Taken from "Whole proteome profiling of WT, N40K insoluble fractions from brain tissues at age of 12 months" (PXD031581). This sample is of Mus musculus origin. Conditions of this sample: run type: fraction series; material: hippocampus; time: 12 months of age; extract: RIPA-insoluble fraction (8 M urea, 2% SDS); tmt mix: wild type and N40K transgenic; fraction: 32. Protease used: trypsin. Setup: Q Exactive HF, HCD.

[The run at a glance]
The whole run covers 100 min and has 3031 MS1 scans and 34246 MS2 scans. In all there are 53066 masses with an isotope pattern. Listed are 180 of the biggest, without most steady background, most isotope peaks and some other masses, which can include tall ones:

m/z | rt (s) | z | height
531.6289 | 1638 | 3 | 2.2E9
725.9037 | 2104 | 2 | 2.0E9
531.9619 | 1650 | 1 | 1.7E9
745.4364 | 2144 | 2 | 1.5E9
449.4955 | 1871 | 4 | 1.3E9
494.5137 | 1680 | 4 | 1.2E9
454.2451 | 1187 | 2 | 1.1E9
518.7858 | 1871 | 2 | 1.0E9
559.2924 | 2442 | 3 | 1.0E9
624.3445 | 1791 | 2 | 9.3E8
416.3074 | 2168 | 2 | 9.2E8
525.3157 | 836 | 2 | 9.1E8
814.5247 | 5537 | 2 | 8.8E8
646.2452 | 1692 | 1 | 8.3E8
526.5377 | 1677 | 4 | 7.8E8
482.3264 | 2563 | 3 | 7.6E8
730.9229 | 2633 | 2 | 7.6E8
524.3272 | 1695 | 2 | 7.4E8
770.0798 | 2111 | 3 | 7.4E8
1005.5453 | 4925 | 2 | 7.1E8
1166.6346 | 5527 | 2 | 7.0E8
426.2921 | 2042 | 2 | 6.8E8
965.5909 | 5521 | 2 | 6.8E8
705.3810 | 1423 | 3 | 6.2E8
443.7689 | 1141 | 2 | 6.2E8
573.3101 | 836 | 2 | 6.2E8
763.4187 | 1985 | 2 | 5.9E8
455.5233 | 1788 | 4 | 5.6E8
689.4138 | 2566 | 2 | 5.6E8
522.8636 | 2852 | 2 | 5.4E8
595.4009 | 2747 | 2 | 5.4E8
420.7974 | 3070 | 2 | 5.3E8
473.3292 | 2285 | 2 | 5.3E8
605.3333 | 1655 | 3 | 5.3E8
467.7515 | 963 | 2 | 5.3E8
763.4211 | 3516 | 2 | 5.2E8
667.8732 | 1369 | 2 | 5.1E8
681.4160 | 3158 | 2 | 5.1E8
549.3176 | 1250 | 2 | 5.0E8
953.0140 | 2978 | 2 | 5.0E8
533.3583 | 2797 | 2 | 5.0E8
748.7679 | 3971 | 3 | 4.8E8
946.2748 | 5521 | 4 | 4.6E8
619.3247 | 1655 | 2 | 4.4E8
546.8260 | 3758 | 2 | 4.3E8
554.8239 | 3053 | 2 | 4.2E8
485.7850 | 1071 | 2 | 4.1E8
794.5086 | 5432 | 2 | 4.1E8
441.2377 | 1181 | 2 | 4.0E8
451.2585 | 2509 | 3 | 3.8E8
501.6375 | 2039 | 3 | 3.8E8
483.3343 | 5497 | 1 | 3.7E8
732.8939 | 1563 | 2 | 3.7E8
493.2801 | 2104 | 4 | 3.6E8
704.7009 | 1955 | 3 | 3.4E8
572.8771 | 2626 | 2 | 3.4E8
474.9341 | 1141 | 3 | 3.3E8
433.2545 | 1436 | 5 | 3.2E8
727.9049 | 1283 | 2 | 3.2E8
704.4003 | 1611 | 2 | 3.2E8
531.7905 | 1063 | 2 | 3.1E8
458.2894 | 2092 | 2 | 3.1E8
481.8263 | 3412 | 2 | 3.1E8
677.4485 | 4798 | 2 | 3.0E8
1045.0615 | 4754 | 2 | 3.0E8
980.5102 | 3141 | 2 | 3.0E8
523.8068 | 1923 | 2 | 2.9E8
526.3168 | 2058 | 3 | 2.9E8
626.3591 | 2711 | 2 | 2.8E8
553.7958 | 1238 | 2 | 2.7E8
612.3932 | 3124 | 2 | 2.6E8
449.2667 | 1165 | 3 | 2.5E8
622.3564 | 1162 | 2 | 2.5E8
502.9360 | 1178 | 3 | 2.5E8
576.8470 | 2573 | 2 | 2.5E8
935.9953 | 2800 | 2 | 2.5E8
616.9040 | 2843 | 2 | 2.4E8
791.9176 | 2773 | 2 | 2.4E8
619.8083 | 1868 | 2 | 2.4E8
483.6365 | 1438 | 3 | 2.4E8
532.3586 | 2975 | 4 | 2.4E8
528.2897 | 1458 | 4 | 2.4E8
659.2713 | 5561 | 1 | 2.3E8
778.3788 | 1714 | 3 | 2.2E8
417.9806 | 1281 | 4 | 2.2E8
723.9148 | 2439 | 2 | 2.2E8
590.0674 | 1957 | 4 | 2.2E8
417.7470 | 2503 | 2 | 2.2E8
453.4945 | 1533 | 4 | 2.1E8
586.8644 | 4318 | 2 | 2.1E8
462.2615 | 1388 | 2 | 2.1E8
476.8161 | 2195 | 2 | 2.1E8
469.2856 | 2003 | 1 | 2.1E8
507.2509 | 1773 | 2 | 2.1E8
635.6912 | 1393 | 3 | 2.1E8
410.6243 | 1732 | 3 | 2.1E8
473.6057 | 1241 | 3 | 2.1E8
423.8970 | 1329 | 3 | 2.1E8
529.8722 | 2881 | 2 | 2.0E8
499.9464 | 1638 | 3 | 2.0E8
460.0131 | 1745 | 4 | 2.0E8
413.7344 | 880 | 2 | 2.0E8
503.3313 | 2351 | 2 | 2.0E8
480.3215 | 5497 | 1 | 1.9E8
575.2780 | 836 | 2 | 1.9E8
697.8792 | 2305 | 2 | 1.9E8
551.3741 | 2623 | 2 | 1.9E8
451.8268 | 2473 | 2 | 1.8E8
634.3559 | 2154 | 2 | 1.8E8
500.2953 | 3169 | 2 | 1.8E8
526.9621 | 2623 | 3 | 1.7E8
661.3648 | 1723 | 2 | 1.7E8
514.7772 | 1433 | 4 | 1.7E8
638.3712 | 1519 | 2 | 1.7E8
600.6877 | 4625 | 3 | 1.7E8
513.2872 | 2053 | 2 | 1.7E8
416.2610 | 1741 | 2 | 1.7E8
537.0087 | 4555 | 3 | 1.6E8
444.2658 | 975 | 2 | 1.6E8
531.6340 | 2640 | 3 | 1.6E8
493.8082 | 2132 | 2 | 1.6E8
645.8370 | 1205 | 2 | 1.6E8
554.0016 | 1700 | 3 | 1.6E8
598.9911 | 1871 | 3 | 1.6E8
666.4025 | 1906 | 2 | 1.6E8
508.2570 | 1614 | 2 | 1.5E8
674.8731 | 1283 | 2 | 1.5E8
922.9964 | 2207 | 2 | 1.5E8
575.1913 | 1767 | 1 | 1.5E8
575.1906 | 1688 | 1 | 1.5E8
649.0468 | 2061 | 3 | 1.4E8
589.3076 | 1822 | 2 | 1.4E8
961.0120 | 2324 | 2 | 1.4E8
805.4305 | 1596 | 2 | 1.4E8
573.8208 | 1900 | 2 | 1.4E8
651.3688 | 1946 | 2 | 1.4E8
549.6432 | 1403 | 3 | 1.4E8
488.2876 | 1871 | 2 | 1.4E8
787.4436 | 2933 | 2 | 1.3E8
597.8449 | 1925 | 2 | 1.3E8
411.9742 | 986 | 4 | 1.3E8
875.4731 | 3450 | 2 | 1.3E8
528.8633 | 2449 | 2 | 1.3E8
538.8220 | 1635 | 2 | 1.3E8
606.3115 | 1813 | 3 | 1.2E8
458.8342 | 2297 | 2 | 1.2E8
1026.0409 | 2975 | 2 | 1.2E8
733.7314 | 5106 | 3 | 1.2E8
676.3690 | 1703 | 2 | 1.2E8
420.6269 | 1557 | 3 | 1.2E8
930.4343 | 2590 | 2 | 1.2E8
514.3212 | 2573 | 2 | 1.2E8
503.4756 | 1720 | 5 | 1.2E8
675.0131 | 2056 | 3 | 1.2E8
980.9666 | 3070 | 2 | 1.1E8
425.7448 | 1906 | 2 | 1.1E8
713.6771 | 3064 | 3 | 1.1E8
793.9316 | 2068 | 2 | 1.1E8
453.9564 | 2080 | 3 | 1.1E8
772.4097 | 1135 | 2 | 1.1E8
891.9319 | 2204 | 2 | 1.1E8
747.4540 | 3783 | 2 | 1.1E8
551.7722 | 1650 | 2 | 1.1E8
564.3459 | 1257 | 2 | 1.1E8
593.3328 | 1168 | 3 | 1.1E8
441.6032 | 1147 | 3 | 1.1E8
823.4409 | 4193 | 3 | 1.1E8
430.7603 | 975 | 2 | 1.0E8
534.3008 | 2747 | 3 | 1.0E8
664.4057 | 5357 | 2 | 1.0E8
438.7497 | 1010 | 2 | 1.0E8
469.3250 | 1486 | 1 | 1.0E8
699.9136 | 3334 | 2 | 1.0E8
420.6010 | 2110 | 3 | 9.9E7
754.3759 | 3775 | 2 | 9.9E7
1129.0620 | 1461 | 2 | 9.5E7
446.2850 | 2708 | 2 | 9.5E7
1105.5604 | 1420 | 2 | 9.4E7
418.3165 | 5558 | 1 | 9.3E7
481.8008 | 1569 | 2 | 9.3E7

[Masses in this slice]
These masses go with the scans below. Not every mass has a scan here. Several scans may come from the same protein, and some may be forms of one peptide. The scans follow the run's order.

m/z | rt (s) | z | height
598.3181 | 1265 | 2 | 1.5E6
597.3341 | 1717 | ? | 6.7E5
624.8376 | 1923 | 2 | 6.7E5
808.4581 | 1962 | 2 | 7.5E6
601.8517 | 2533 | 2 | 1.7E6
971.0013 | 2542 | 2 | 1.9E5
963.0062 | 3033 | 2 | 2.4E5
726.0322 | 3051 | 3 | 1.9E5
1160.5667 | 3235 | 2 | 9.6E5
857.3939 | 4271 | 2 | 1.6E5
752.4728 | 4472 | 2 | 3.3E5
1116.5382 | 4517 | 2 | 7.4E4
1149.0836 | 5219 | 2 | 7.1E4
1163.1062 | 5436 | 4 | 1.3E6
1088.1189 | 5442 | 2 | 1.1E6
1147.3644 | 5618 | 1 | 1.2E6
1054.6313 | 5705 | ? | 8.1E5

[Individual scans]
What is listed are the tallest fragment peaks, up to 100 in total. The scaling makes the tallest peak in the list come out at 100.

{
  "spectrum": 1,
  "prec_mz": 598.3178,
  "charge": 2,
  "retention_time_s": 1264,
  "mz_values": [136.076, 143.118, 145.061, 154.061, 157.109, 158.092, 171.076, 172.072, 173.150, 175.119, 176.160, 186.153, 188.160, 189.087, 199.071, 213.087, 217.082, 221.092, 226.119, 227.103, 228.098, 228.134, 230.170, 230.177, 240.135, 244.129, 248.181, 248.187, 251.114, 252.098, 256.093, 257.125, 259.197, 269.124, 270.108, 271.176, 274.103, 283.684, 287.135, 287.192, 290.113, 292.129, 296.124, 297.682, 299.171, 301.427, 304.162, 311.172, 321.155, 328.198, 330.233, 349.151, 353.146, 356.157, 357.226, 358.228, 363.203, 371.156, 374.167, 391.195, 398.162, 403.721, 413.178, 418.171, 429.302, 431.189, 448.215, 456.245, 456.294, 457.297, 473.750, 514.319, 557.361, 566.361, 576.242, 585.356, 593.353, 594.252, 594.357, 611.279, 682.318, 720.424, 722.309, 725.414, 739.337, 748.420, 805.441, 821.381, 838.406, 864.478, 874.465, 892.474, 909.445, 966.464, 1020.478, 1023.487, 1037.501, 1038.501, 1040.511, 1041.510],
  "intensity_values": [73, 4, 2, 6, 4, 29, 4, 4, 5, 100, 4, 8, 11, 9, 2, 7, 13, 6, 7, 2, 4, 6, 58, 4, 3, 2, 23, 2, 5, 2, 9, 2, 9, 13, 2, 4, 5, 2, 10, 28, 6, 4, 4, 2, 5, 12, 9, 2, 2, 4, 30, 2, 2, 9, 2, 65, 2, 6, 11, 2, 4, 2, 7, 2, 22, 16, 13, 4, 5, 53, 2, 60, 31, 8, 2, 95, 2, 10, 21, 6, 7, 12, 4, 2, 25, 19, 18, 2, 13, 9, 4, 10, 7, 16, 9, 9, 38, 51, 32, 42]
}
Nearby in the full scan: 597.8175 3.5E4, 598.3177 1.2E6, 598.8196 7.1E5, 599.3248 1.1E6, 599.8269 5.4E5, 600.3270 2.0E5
Candidate peptides:
  (tmt)-GAVGAYGSER | secure
Explained peaks: 136.076: immonium Y | 145.061: int(GS) | 157.109: y1-H2O | 158.092: y1-NH3 | 175.119: y1 | 189.087: int(SE-CO) | 199.071: int(SE-H2O) | 217.082: int(SE) | 221.092: int(YG) | 228.134: int(AVG) | 230.170: intact tag | 256.093: int(GSE-H2O) | 259.197: a1 | 274.103: int(GSE) | 287.135: y2-NH3 | 287.192: b1 | 292.129: int(GAY) | 299.171: int(AVGA) | 304.162: y2 | 330.233: a2 | 349.151: int(GAYG) | 358.228: b2 | 374.167: y3-NH3 | 391.195: y3 | 429.302: a3 | 431.189: y4-NH3 | 448.215: y4 | 457.297: b3 | 514.319: b4 | 557.361: a5 | 585.356: b5 | 594.252: y5-NH3 | 611.279: y5 | 682.318: y6 | 720.424: a6 | 722.309: y7-NH3 | 739.337: y7 | 748.420: b6 | 805.441: b7 | 821.381: y8-NH3 | 838.406: y8 | 864.478: a8 | 874.465: b8-H2O | 892.474: b8 | 909.445: y9

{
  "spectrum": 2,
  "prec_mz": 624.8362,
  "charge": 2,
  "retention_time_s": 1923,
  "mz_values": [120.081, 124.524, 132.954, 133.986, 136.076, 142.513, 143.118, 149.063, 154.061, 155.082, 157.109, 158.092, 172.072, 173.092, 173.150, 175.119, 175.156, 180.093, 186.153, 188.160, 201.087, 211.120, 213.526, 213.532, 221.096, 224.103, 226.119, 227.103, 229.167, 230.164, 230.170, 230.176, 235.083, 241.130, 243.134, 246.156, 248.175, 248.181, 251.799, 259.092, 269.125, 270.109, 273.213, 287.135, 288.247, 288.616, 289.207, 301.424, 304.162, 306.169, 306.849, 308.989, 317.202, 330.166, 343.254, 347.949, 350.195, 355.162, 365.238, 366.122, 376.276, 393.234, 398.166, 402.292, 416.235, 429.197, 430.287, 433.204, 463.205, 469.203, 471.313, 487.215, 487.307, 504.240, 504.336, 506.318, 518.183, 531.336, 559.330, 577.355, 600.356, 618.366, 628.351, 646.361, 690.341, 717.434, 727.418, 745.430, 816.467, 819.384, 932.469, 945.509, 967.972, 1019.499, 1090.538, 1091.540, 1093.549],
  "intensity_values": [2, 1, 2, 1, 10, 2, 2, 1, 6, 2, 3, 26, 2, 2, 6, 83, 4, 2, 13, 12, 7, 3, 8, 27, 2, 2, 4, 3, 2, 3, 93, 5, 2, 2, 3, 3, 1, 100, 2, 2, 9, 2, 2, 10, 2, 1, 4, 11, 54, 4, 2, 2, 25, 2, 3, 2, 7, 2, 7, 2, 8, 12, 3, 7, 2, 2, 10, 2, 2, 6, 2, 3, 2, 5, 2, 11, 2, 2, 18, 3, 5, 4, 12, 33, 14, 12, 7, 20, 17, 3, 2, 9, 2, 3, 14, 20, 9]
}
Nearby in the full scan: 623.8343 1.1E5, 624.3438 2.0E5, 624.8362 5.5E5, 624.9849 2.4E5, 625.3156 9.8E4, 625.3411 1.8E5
Candidate peptides:
  (tmt)-SLGLSEEER | secure
Explained peaks: 157.109: y1-H2O | 158.092: y1-NH3 | 175.119: y1 | 230.170: intact tag | 287.135: y2-NH3 | 289.207: a1 | 304.162: y2 | 317.202: b1 | 330.166: int(LSE) | 402.292: a2 | 430.287: b2 | 433.204: y3 | 487.307: b3 | 816.467: b6 | 819.384: y7 | 932.469: y8 | 945.509: b7

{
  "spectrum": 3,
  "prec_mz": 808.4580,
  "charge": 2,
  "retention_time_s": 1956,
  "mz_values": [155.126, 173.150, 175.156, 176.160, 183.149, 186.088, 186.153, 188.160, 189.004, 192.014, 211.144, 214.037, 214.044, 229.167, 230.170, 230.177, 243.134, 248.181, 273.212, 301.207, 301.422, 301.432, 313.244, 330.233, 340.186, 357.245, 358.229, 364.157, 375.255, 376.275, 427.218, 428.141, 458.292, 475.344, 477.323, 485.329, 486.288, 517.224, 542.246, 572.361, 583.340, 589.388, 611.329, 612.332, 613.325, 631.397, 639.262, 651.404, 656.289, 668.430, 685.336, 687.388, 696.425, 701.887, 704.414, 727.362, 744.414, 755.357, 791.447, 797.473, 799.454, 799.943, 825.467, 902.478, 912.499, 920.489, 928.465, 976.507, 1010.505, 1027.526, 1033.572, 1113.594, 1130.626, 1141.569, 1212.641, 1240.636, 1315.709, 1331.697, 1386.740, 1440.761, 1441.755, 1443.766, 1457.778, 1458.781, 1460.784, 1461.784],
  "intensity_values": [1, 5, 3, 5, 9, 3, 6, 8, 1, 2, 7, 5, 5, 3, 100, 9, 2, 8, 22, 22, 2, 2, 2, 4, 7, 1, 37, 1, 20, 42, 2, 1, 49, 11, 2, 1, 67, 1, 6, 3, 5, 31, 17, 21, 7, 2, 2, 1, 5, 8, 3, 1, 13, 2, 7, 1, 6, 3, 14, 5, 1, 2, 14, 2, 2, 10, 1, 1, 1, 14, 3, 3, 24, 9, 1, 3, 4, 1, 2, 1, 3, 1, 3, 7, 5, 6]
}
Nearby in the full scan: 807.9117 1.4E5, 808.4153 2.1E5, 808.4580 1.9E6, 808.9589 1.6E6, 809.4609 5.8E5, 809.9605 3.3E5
Candidate peptides:
  (tmt)-AGQPLESDNVK(tmt) | secure
Explained peaks: 183.149: int(PL-CO) | 186.088: int(GQ) | 211.144: int(PL) | 230.170: intact tag | 243.134: int(LE) | 273.212: a1 | 301.207: b1 | 330.233: a2 | 340.186: int(PLE) | 358.229: b2 | 376.275: y1 | 427.218: int(PLES) | 458.292: a3 | 475.344: y2 | 486.288: b3 | 542.246: int(PLESD) | 572.361: y3-NH3 | 583.340: b4 | 589.388: y3 | 656.289: int(PLESDN) | 668.430: a5 | 687.388: y4-NH3 | 696.425: b5 | 704.414: y4 | 791.447: y5 | 797.473: a6 | 799.454: p-H2O^2 | 799.943: p-NH3^2 | 825.467: b6 | 902.478: y6-H2O | 912.499: b7 | 920.489: y6 | 1010.505: b8-NH3 | 1027.526: b8 | 1033.572: y7 | 1113.594: y8-NH3 | 1130.626: y8 | 1141.569: b9 | 1212.641: a10 | 1240.636: b10 | 1315.709: y10

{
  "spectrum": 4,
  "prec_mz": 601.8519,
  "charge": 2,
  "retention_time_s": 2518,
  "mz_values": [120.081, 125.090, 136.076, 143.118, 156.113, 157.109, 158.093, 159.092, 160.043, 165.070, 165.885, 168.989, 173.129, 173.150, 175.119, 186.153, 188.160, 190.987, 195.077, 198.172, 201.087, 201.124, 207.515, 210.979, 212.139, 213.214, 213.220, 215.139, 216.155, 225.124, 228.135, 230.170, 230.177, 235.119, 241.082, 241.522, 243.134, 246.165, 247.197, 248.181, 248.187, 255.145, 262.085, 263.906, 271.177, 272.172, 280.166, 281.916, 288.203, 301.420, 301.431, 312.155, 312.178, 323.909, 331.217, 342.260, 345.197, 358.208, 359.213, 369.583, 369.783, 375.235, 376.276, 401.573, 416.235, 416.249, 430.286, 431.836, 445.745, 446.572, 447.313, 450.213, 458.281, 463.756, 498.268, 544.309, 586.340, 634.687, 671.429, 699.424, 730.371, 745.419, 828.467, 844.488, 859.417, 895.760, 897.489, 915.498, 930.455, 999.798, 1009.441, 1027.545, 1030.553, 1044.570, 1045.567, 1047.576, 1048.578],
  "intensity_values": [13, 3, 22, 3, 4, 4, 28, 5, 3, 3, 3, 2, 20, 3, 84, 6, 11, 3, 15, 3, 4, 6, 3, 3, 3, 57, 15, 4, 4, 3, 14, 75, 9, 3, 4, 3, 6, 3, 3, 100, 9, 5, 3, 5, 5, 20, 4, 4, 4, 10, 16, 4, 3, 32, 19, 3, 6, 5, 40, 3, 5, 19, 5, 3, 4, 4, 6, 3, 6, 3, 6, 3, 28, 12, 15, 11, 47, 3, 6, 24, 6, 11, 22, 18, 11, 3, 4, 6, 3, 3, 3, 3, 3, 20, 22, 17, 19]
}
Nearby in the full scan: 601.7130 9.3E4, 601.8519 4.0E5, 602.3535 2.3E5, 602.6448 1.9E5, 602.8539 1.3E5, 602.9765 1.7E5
Candidate peptides:
  (tmt)-EVQLESLR | secure
Explained peaks: 157.109: y1-H2O | 158.093: y1-NH3 | 175.119: y1 | 230.170: intact tag | 271.177: y2-NH3 | 288.203: y2 | 331.217: a1 | 358.208: y3-NH3 | 359.213: b1 | 375.235: y3 | 430.286: a2 | 458.281: b2 | 586.340: b3 | 671.429: a4 | 699.424: b4 | 745.419: y6 | 828.467: b5 | 844.488: y7 | 897.489: b6-H2O | 915.498: b6

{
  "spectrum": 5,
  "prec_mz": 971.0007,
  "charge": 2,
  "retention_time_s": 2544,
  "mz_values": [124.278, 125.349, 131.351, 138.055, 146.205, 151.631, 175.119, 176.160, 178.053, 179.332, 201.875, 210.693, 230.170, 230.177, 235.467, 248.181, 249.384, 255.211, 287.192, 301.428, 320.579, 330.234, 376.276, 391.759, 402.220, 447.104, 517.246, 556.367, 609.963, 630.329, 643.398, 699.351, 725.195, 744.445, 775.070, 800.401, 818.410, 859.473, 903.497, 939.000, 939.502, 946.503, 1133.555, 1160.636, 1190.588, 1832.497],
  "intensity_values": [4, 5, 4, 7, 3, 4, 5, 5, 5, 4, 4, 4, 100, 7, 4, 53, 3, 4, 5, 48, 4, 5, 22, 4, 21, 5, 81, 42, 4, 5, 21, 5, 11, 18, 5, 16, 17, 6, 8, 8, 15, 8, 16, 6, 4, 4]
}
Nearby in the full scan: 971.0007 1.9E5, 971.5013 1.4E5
Candidate peptides:
  (tmt)-GN(deam)DLSTISDTSPM(ox)K(tmt) | favoured
  (tmt)-GN(deam)DLSTISDTSP(ox)MK(tmt) | outside chance
Explained peaks for the leading candidate: 230.170: intact tag | 287.192: b1 | 376.276: y1 | 402.220: b2 | 517.246: b3 | 556.367: y3-CH4SO | 630.329: b4 | 643.398: y4-CH4SO | 699.351: b5-H2O | 744.445: y5-CH4SO | 800.401: b6-H2O | 818.410: b6 | 859.473: y6-CH4SO | 939.000: p-CH4SO^2 | 939.502: p-CH4SO^2+i | 946.503: y7-CH4SO | 1133.555: b9 | 1160.636: y9-CH4SO

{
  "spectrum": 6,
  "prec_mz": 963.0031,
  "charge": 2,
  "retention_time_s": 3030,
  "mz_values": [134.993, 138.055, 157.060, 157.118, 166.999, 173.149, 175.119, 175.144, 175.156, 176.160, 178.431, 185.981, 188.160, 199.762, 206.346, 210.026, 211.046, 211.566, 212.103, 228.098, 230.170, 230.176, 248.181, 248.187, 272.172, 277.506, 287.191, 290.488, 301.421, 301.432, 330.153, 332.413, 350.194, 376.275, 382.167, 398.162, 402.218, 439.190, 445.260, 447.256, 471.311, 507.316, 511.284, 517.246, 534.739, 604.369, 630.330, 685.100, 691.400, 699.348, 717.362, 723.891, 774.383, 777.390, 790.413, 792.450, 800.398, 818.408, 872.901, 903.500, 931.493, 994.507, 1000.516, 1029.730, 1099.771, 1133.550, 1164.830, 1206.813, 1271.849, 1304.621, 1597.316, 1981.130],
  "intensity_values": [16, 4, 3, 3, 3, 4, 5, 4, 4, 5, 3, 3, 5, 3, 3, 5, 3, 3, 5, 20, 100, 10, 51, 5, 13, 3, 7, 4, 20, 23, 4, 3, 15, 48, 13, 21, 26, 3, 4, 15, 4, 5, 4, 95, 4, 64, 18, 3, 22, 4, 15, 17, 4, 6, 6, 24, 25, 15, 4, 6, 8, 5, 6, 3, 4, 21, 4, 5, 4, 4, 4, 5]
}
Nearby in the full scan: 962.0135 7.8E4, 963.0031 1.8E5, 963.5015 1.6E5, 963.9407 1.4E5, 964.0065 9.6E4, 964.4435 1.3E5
Candidate peptides:
  (tmt)-GN(deam)DLSTISDTSPMK(tmt) | secure
Explained peaks: 230.170: intact tag | 287.191: b1 | 376.275: y1 | 402.218: b2 | 507.316: y2 | 517.246: b3 | 604.369: y3 | 630.330: b4 | 691.400: y4 | 699.348: b5-H2O | 717.362: b5 | 790.413: a6 | 792.450: y5 | 800.398: b6-H2O | 818.408: b6 | 903.500: a7 | 931.493: b7 | 994.507: y7 | 1000.516: b8-H2O | 1133.550: b9

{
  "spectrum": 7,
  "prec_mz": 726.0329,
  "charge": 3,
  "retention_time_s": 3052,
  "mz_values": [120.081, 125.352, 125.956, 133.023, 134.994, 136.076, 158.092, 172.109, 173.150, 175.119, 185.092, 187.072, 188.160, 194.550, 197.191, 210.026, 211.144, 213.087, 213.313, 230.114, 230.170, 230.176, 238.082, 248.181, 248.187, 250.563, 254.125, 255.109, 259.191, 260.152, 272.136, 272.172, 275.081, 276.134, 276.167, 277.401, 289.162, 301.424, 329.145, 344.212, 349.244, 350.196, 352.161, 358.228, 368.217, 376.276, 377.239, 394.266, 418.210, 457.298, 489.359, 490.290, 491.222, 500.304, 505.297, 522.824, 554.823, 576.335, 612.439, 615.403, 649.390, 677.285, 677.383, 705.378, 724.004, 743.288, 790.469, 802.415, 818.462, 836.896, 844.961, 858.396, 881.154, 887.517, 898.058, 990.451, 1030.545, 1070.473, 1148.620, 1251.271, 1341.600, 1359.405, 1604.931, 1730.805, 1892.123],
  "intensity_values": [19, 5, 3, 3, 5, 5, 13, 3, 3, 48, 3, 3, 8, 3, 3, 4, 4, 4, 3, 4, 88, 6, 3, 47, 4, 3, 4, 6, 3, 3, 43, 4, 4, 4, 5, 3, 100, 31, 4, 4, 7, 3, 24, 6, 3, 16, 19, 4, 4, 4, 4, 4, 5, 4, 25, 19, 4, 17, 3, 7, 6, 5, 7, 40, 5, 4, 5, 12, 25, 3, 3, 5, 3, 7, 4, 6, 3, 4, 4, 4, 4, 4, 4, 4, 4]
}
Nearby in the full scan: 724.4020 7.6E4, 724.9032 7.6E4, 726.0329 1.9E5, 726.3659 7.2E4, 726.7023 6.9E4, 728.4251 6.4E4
Candidate peptides:
  (tmt)-FQAEIPDRLAEGESDNR | secure
Explained peaks: 120.081: immonium F | 158.092: y1-NH3 | 175.119: y1 | 185.092: int(PD-CO) | 187.072: int(EG) | 211.144: int(IP) | 213.087: int(PD) | 230.170: intact tag | 272.136: y2-NH3 | 289.162: y2 | 329.145: int(QAE) | 349.244: a1 | 377.239: b1 | 491.222: y4 | 505.297: b2 | 576.335: b3 | 677.285: y6 | 677.383: a4 | 705.378: b4 | 790.469: a5 | 818.462: b5 | 990.451: y9 | 1030.545: b7 | 1341.600: y12-NH3

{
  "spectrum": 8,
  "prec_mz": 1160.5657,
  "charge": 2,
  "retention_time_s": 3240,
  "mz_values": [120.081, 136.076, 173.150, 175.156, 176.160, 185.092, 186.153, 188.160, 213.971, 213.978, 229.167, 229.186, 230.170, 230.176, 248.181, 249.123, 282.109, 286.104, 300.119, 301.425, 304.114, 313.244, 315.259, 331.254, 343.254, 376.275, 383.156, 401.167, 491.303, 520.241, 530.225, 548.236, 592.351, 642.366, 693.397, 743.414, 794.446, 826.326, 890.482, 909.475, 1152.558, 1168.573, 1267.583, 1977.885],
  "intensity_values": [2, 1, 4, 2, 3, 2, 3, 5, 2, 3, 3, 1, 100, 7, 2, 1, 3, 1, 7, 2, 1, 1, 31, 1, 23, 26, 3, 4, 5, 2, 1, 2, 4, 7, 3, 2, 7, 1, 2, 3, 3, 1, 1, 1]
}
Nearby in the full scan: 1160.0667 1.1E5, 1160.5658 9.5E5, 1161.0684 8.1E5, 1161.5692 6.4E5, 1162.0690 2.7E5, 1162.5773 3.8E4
Candidate peptides:
  (tmt)-IPSDTFYDNEDTTTDK(tmt) | secure
Explained peaks: 120.081: immonium F | 136.076: immonium Y | 185.092: int(PS) | 230.170: intact tag | 249.123: int(TF) | 282.109: int(PSD-H2O) | 286.104: int(SDT-H2O) | 300.119: int(PSD) | 304.114: int(SDT) | 315.259: a1 | 343.254: b1 | 376.275: y1 | 401.167: int(PSDT) | 491.303: y2 | 548.236: int(PSDTF) | 592.351: y3 | 642.366: b4 | 693.397: y4 | 743.414: b5 | 794.446: y5 | 890.482: b6 | 909.475: y6 | 1152.558: y8 | 1168.573: b8 | 1267.583: y9 | 1977.885: y15

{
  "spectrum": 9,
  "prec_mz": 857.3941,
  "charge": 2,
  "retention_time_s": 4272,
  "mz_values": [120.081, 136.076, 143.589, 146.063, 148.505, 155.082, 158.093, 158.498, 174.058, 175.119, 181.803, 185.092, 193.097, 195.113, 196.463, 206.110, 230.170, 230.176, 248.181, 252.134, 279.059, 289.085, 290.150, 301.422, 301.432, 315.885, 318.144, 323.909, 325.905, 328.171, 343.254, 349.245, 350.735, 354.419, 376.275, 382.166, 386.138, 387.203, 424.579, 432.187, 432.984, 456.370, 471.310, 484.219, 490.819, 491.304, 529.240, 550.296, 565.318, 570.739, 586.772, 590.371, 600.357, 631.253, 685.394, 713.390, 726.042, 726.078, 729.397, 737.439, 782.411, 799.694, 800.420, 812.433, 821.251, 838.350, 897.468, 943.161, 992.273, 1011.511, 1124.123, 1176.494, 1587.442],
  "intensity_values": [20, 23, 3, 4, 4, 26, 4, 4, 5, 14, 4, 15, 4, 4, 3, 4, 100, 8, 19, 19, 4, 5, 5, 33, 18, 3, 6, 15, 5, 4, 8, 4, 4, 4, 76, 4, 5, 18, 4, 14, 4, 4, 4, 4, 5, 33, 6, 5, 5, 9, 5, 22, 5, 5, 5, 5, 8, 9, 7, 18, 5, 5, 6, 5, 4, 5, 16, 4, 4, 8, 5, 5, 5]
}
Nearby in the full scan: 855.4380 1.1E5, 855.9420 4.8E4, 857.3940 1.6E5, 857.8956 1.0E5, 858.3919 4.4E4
Candidate peptides:
  (ac)-MDPPGYNC(cam)FVDK(tmt) | secure
Explained peaks: 120.081: immonium F | 136.076: immonium Y | 146.063: a1 | 174.058: b1 | 230.170: intact tag | 252.134: int(PPG) | 289.085: b2 | 318.144: int(PGY) | 376.275: y1 | 386.138: b3 | 432.187: int(PGYN) | 491.304: y2 | 529.240: int(PPGYN) | 590.371: y3 | 737.439: y4 | 897.468: y5 | 1011.511: y6

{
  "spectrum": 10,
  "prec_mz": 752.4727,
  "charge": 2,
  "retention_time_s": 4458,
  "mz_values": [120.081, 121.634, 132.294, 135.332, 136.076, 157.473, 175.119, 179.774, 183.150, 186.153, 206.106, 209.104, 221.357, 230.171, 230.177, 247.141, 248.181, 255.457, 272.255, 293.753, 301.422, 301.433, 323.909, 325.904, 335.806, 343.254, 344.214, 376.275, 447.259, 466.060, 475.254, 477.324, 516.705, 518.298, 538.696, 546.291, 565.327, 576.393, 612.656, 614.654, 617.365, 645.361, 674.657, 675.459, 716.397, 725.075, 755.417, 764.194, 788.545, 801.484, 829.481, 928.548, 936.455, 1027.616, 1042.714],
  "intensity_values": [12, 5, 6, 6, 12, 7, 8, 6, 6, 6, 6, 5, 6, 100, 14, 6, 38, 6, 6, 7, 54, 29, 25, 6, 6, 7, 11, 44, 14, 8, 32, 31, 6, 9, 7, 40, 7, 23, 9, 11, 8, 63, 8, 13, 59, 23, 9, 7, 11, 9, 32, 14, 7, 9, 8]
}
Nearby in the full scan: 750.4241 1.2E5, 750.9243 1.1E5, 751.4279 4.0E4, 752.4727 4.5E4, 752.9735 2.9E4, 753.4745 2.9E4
Candidate peptides:
  (tmt)-GGMAVALVVTK(tmt) | secure
Explained peaks: 230.171: intact tag | 344.214: b2 | 376.275: y1 | 447.259: a3 | 475.254: b3 | 477.324: y2 | 518.298: a4 | 546.291: b4 | 576.393: y3 | 617.365: a5 | 645.361: b5 | 675.459: y4 | 716.397: b6 | 788.545: y5 | 801.484: a7 | 829.481: b7 | 928.548: b8 | 1027.616: b9

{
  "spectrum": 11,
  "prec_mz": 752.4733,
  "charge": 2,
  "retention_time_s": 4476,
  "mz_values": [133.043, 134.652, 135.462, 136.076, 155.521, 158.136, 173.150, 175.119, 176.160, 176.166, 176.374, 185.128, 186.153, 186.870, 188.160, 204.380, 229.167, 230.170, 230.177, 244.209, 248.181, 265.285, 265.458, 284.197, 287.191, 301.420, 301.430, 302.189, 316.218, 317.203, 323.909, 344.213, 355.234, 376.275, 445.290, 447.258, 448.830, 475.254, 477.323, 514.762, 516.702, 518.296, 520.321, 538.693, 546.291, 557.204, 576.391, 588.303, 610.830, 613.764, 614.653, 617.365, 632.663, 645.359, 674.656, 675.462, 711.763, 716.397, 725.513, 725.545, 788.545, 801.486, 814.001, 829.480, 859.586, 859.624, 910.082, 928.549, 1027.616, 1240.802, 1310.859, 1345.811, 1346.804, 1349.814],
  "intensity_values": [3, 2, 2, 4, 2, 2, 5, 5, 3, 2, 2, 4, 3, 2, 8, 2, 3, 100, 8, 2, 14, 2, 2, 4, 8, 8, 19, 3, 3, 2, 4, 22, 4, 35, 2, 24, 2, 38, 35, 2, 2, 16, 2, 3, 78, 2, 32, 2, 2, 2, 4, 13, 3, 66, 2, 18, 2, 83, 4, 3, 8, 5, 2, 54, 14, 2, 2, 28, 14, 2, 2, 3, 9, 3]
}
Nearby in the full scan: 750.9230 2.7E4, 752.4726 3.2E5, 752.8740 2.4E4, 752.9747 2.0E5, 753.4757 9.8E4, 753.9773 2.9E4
The same precursor as scan 10 and at about the same time. Recurring here: that scan's b7, b8, b9, y1, y2, y3, y4 and y5.
Candidate peptides:
  (tmt)-GGMAVALVVTK(tmt) | secure
Explained peaks: 185.128: int(AL) | 230.170: intact tag | 284.197: int(VAL) | 287.191: b1 | 316.218: a2 | 344.213: b2 | 355.234: int(AVAL) | 376.275: y1 | 447.258: a3 | 475.254: b3 | 477.323: y2 | 518.296: a4 | 546.291: b4 | 576.391: y3 | 617.365: a5 | 645.359: b5 | 675.462: y4 | 716.397: b6 | 788.545: y5 | 801.486: a7 | 829.480: b7 | 859.586: y6 | 928.549: b8 | 1027.616: b9

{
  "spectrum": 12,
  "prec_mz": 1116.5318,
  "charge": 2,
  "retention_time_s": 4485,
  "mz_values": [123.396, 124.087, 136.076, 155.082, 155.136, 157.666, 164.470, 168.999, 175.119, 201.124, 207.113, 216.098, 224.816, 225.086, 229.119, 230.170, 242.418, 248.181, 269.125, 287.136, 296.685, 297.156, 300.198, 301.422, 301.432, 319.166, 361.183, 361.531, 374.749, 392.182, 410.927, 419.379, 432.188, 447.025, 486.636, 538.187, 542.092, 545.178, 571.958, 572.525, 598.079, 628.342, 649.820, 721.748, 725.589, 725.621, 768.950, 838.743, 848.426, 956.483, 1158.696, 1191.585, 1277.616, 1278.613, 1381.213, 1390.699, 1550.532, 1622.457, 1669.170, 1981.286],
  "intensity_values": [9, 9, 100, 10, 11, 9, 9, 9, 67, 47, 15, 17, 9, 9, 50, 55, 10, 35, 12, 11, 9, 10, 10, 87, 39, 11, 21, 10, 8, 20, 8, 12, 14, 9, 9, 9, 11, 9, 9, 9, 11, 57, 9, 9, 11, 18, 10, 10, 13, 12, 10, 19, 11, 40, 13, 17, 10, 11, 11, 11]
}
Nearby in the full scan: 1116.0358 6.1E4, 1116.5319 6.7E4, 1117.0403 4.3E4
Candidate peptides: unknown

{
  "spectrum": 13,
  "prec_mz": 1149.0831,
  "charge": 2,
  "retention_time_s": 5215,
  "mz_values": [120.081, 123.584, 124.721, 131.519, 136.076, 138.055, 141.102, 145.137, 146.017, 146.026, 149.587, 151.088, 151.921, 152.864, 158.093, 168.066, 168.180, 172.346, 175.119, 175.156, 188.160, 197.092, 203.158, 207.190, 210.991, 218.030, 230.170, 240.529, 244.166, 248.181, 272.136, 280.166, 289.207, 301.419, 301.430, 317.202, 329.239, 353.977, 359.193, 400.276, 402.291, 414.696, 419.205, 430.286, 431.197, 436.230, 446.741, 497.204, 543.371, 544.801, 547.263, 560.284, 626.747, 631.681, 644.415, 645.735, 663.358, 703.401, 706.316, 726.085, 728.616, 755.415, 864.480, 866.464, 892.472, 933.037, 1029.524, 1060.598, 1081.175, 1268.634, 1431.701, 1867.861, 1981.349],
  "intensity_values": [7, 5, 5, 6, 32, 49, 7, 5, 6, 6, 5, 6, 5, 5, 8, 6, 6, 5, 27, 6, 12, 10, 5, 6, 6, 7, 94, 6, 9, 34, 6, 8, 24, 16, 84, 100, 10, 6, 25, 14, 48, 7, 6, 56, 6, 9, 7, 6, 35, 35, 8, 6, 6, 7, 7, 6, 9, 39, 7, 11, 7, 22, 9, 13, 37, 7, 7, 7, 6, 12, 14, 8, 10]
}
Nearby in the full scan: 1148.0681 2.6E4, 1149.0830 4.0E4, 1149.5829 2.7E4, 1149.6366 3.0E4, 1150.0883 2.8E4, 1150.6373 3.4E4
Candidate peptides:
  (tmt)-SIIC(cam)YYNTYQVVQFNR | secure
Explained peaks: 120.081: immonium F | 136.076: immonium Y | 158.093: y1-NH3 | 175.119: y1 | 230.170: intact tag | 272.136: y2-NH3 | 289.207: a1 | 317.202: b1 | 402.291: a2 | 419.205: y3-NH3 | 430.286: b2 | 436.230: y3 | 543.371: b3 | 547.263: y4-NH3 | 663.358: y5 | 703.401: b4 | 866.464: b5 | 1029.524: b6 | 1268.634: y10 | 1431.701: y11

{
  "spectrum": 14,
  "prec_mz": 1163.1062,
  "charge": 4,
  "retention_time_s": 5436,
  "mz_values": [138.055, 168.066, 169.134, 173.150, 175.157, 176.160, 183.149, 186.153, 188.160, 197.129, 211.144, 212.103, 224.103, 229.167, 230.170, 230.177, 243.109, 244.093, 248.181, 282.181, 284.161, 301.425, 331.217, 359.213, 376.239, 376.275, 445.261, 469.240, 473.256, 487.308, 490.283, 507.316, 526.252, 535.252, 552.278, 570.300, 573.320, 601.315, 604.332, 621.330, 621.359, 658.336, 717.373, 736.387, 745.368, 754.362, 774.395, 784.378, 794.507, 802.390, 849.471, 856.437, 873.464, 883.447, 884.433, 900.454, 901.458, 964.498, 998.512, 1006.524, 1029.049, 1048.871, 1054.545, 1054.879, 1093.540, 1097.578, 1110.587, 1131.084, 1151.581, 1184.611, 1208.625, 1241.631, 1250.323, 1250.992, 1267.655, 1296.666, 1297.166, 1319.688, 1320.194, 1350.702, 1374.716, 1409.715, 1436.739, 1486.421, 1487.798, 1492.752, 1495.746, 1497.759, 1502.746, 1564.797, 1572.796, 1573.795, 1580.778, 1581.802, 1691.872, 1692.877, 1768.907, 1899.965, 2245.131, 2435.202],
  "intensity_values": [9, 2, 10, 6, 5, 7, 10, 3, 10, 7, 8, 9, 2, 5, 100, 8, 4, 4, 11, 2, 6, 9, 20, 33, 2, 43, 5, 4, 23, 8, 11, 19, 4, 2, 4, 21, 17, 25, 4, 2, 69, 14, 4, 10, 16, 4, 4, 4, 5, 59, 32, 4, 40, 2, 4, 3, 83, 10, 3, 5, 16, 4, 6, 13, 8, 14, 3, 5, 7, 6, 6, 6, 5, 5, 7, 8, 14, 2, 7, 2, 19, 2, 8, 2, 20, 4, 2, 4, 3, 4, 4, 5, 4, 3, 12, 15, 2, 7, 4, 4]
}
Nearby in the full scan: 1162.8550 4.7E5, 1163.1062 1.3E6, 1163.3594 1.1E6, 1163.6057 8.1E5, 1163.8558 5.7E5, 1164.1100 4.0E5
Candidate peptides:
  (tmt)-ENQGSGVPVSGPNLSTTR(cit)PIQQDLGRQDLPLAEDLDNMK(tmt) | outside chance
  (tmt)-ENQGSGVPVSGPN(deam)LSTTRPIQQDLGRQDLPLAEDLDNMK(tmt) | outside chance
  (tmt)-ENQGSGVPVSGPNLSTTRPIQ(deam)QDLGRQDLPLAEDLDNMK(tmt) | outside chance
  (tmt)-ENQGSGVPVSGPNLSTTRPIQQ(deam)DLGRQDLPLAEDLDNMK(tmt) | outside chance
Explained peaks for the leading candidate: 169.134: int(VP-CO) | 183.149: int(PI-CO) | 197.129: int(VP) | 211.144: int(PI) | 212.103: int(PN) | 230.170: intact tag | 243.109: int(NQ) | 244.093: int(QD) | 282.181: int(PLA) | 284.161: int(PVS) | 331.217: a1 | 359.213: b1 | 376.275: y1 | 445.261: a2 | 473.256: b2 | 507.316: y2 | 526.252: int(PLAED) | 552.278: int(PVSGPN) | 573.320: a3 | 601.315: b3 | 604.332: y3-NH3 | 621.359: y3 | 658.336: b4 | 717.373: a5 | 736.387: y4 | 745.368: b5 | 774.395: a6 | 784.378: b6-H2O | 802.390: b6 | 849.471: y5 | 873.464: a7 | 883.447: b7-H2O | 884.433: b7-NH3 | 901.458: b7 | 964.498: y6 | 998.512: b8 | 1006.524: b18^2 | 1029.049: y16^2 | 1054.879: b28^3 | 1093.540: y7 | 1097.578: b9 | 1184.611: b10 | 1241.631: b11 | 1250.323: y32^3 | 1267.655: b34^3 | 1297.166: b23^2 | 1319.688: y21^2 | 1374.716: y10 | 1487.798: y11 | 1572.796: b28-H2O^2 | 1581.802: b28^2

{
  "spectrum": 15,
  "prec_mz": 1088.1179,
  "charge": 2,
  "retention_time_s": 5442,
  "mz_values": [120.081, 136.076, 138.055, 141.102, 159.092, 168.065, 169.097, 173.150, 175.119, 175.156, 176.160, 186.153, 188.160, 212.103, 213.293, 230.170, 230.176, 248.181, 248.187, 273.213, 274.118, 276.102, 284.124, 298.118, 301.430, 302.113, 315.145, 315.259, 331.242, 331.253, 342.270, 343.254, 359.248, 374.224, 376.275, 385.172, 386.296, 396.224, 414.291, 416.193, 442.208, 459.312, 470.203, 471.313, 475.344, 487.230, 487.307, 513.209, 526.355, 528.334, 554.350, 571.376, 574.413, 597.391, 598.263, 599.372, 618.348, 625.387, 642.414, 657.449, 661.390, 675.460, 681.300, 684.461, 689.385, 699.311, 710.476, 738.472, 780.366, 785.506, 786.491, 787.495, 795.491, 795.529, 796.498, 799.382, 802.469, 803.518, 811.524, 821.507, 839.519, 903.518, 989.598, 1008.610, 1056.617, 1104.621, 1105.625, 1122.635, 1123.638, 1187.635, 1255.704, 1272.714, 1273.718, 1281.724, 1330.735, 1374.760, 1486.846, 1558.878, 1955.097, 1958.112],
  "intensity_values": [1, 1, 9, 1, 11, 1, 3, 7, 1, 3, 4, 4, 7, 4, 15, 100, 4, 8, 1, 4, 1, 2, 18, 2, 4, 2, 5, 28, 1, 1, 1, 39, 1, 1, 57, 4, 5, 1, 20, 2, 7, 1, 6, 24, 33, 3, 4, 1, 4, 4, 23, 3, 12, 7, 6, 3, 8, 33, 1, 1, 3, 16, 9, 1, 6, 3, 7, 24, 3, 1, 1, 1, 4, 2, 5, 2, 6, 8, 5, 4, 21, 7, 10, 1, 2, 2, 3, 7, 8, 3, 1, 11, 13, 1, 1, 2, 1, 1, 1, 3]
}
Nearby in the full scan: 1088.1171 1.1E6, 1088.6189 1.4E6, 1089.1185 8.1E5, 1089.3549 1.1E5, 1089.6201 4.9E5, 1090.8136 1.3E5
Candidate peptides:
  (tmt)-LAGM(ox)ALTPADWQTVVK(tmt) | secure
Explained peaks: 159.092: immonium W | 230.170: intact tag | 276.102: int(AGM(ox)) | 284.124: int(PAD) | 315.259: a1 | 343.254: b1 | 359.248: y1-NH3 | 376.275: y1 | 385.172: int(TPAD) | 386.296: a2 | 414.291: b2 | 416.193: int(WQT) | 470.203: int(PADW) | 471.313: b3 | 475.344: y2 | 554.350: b4-CH4SO | 574.413: y3 | 598.263: int(PADWQ) | 618.348: b4 | 625.387: b5-CH4SO | 657.449: y4-H2O | 661.390: a5 | 675.460: y4 | 689.385: b5 | 699.311: int(PADWQT) | 738.472: b6-CH4SO | 785.506: y5-H2O | 786.491: y5-NH3 | 787.495: y5-NH3+i | 802.469: b6 | 803.518: y5 | 839.519: b7-CH4SO | 903.518: b7 | 989.598: y6 | 1104.621: y7 | 1122.635: b10-CH4SO | 1123.638: b10-CH4SO+i | 1272.714: y9 | 1273.718: y9+i | 1486.846: y11

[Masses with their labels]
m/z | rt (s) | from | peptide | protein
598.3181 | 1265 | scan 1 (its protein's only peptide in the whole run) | (tmt)-GAVGAYGSER | Tfip11 (rests on one peptide)
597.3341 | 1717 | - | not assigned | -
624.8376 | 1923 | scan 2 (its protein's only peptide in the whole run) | (tmt)-SLGLSEEER | Uggt2 (rests on one peptide)
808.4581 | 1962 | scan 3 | (tmt)-AGQPLESDNVK(tmt) | Tbc1d24
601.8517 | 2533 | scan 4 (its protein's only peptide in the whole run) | (tmt)-EVQLESLR | Cep85 (rests on one peptide)
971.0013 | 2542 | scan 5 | (tmt)-GN(deam)DLSTISDTSPM(ox)K(tmt) (site uncertain) | Cacna1a
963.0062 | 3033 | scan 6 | (tmt)-GN(deam)DLSTISDTSPMK(tmt) | Cacna1a
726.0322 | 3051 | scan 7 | (tmt)-FQAEIPDRLAEGESDNR | Mta2
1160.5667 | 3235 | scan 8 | (tmt)-IPSDTFYDNEDTTTDK(tmt) | Dag1
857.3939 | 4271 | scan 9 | (ac)-MDPPGYNC(cam)FVDK(tmt) | Tbc1d24
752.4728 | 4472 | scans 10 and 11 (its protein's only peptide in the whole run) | (tmt)-GGMAVALVVTK(tmt) | RO60 (rests on one peptide)
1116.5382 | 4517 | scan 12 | not assigned | -
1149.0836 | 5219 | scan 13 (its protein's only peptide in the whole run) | (tmt)-SIIC(cam)YYNTYQVVQFNR | Lamtor3 (rests on one peptide)
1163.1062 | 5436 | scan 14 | (tmt)-ENQGSGVPVSGPNLSTTR(cit)PIQQDLGRQDLPLAEDLDNMK(tmt) (only a guess) | Cacna1a, if the peptide is right
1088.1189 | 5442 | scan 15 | (tmt)-LAGM(ox)ALTPADWQTVVK(tmt) | gag
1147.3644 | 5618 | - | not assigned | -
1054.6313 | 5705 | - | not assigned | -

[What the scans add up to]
- Scans 3 and 9: 2 peptides of TBC1 domain family member 24 (Tbc1d24, Q3UUG6). These scans cover residues 1-12 and 256-266 of its 561 residues.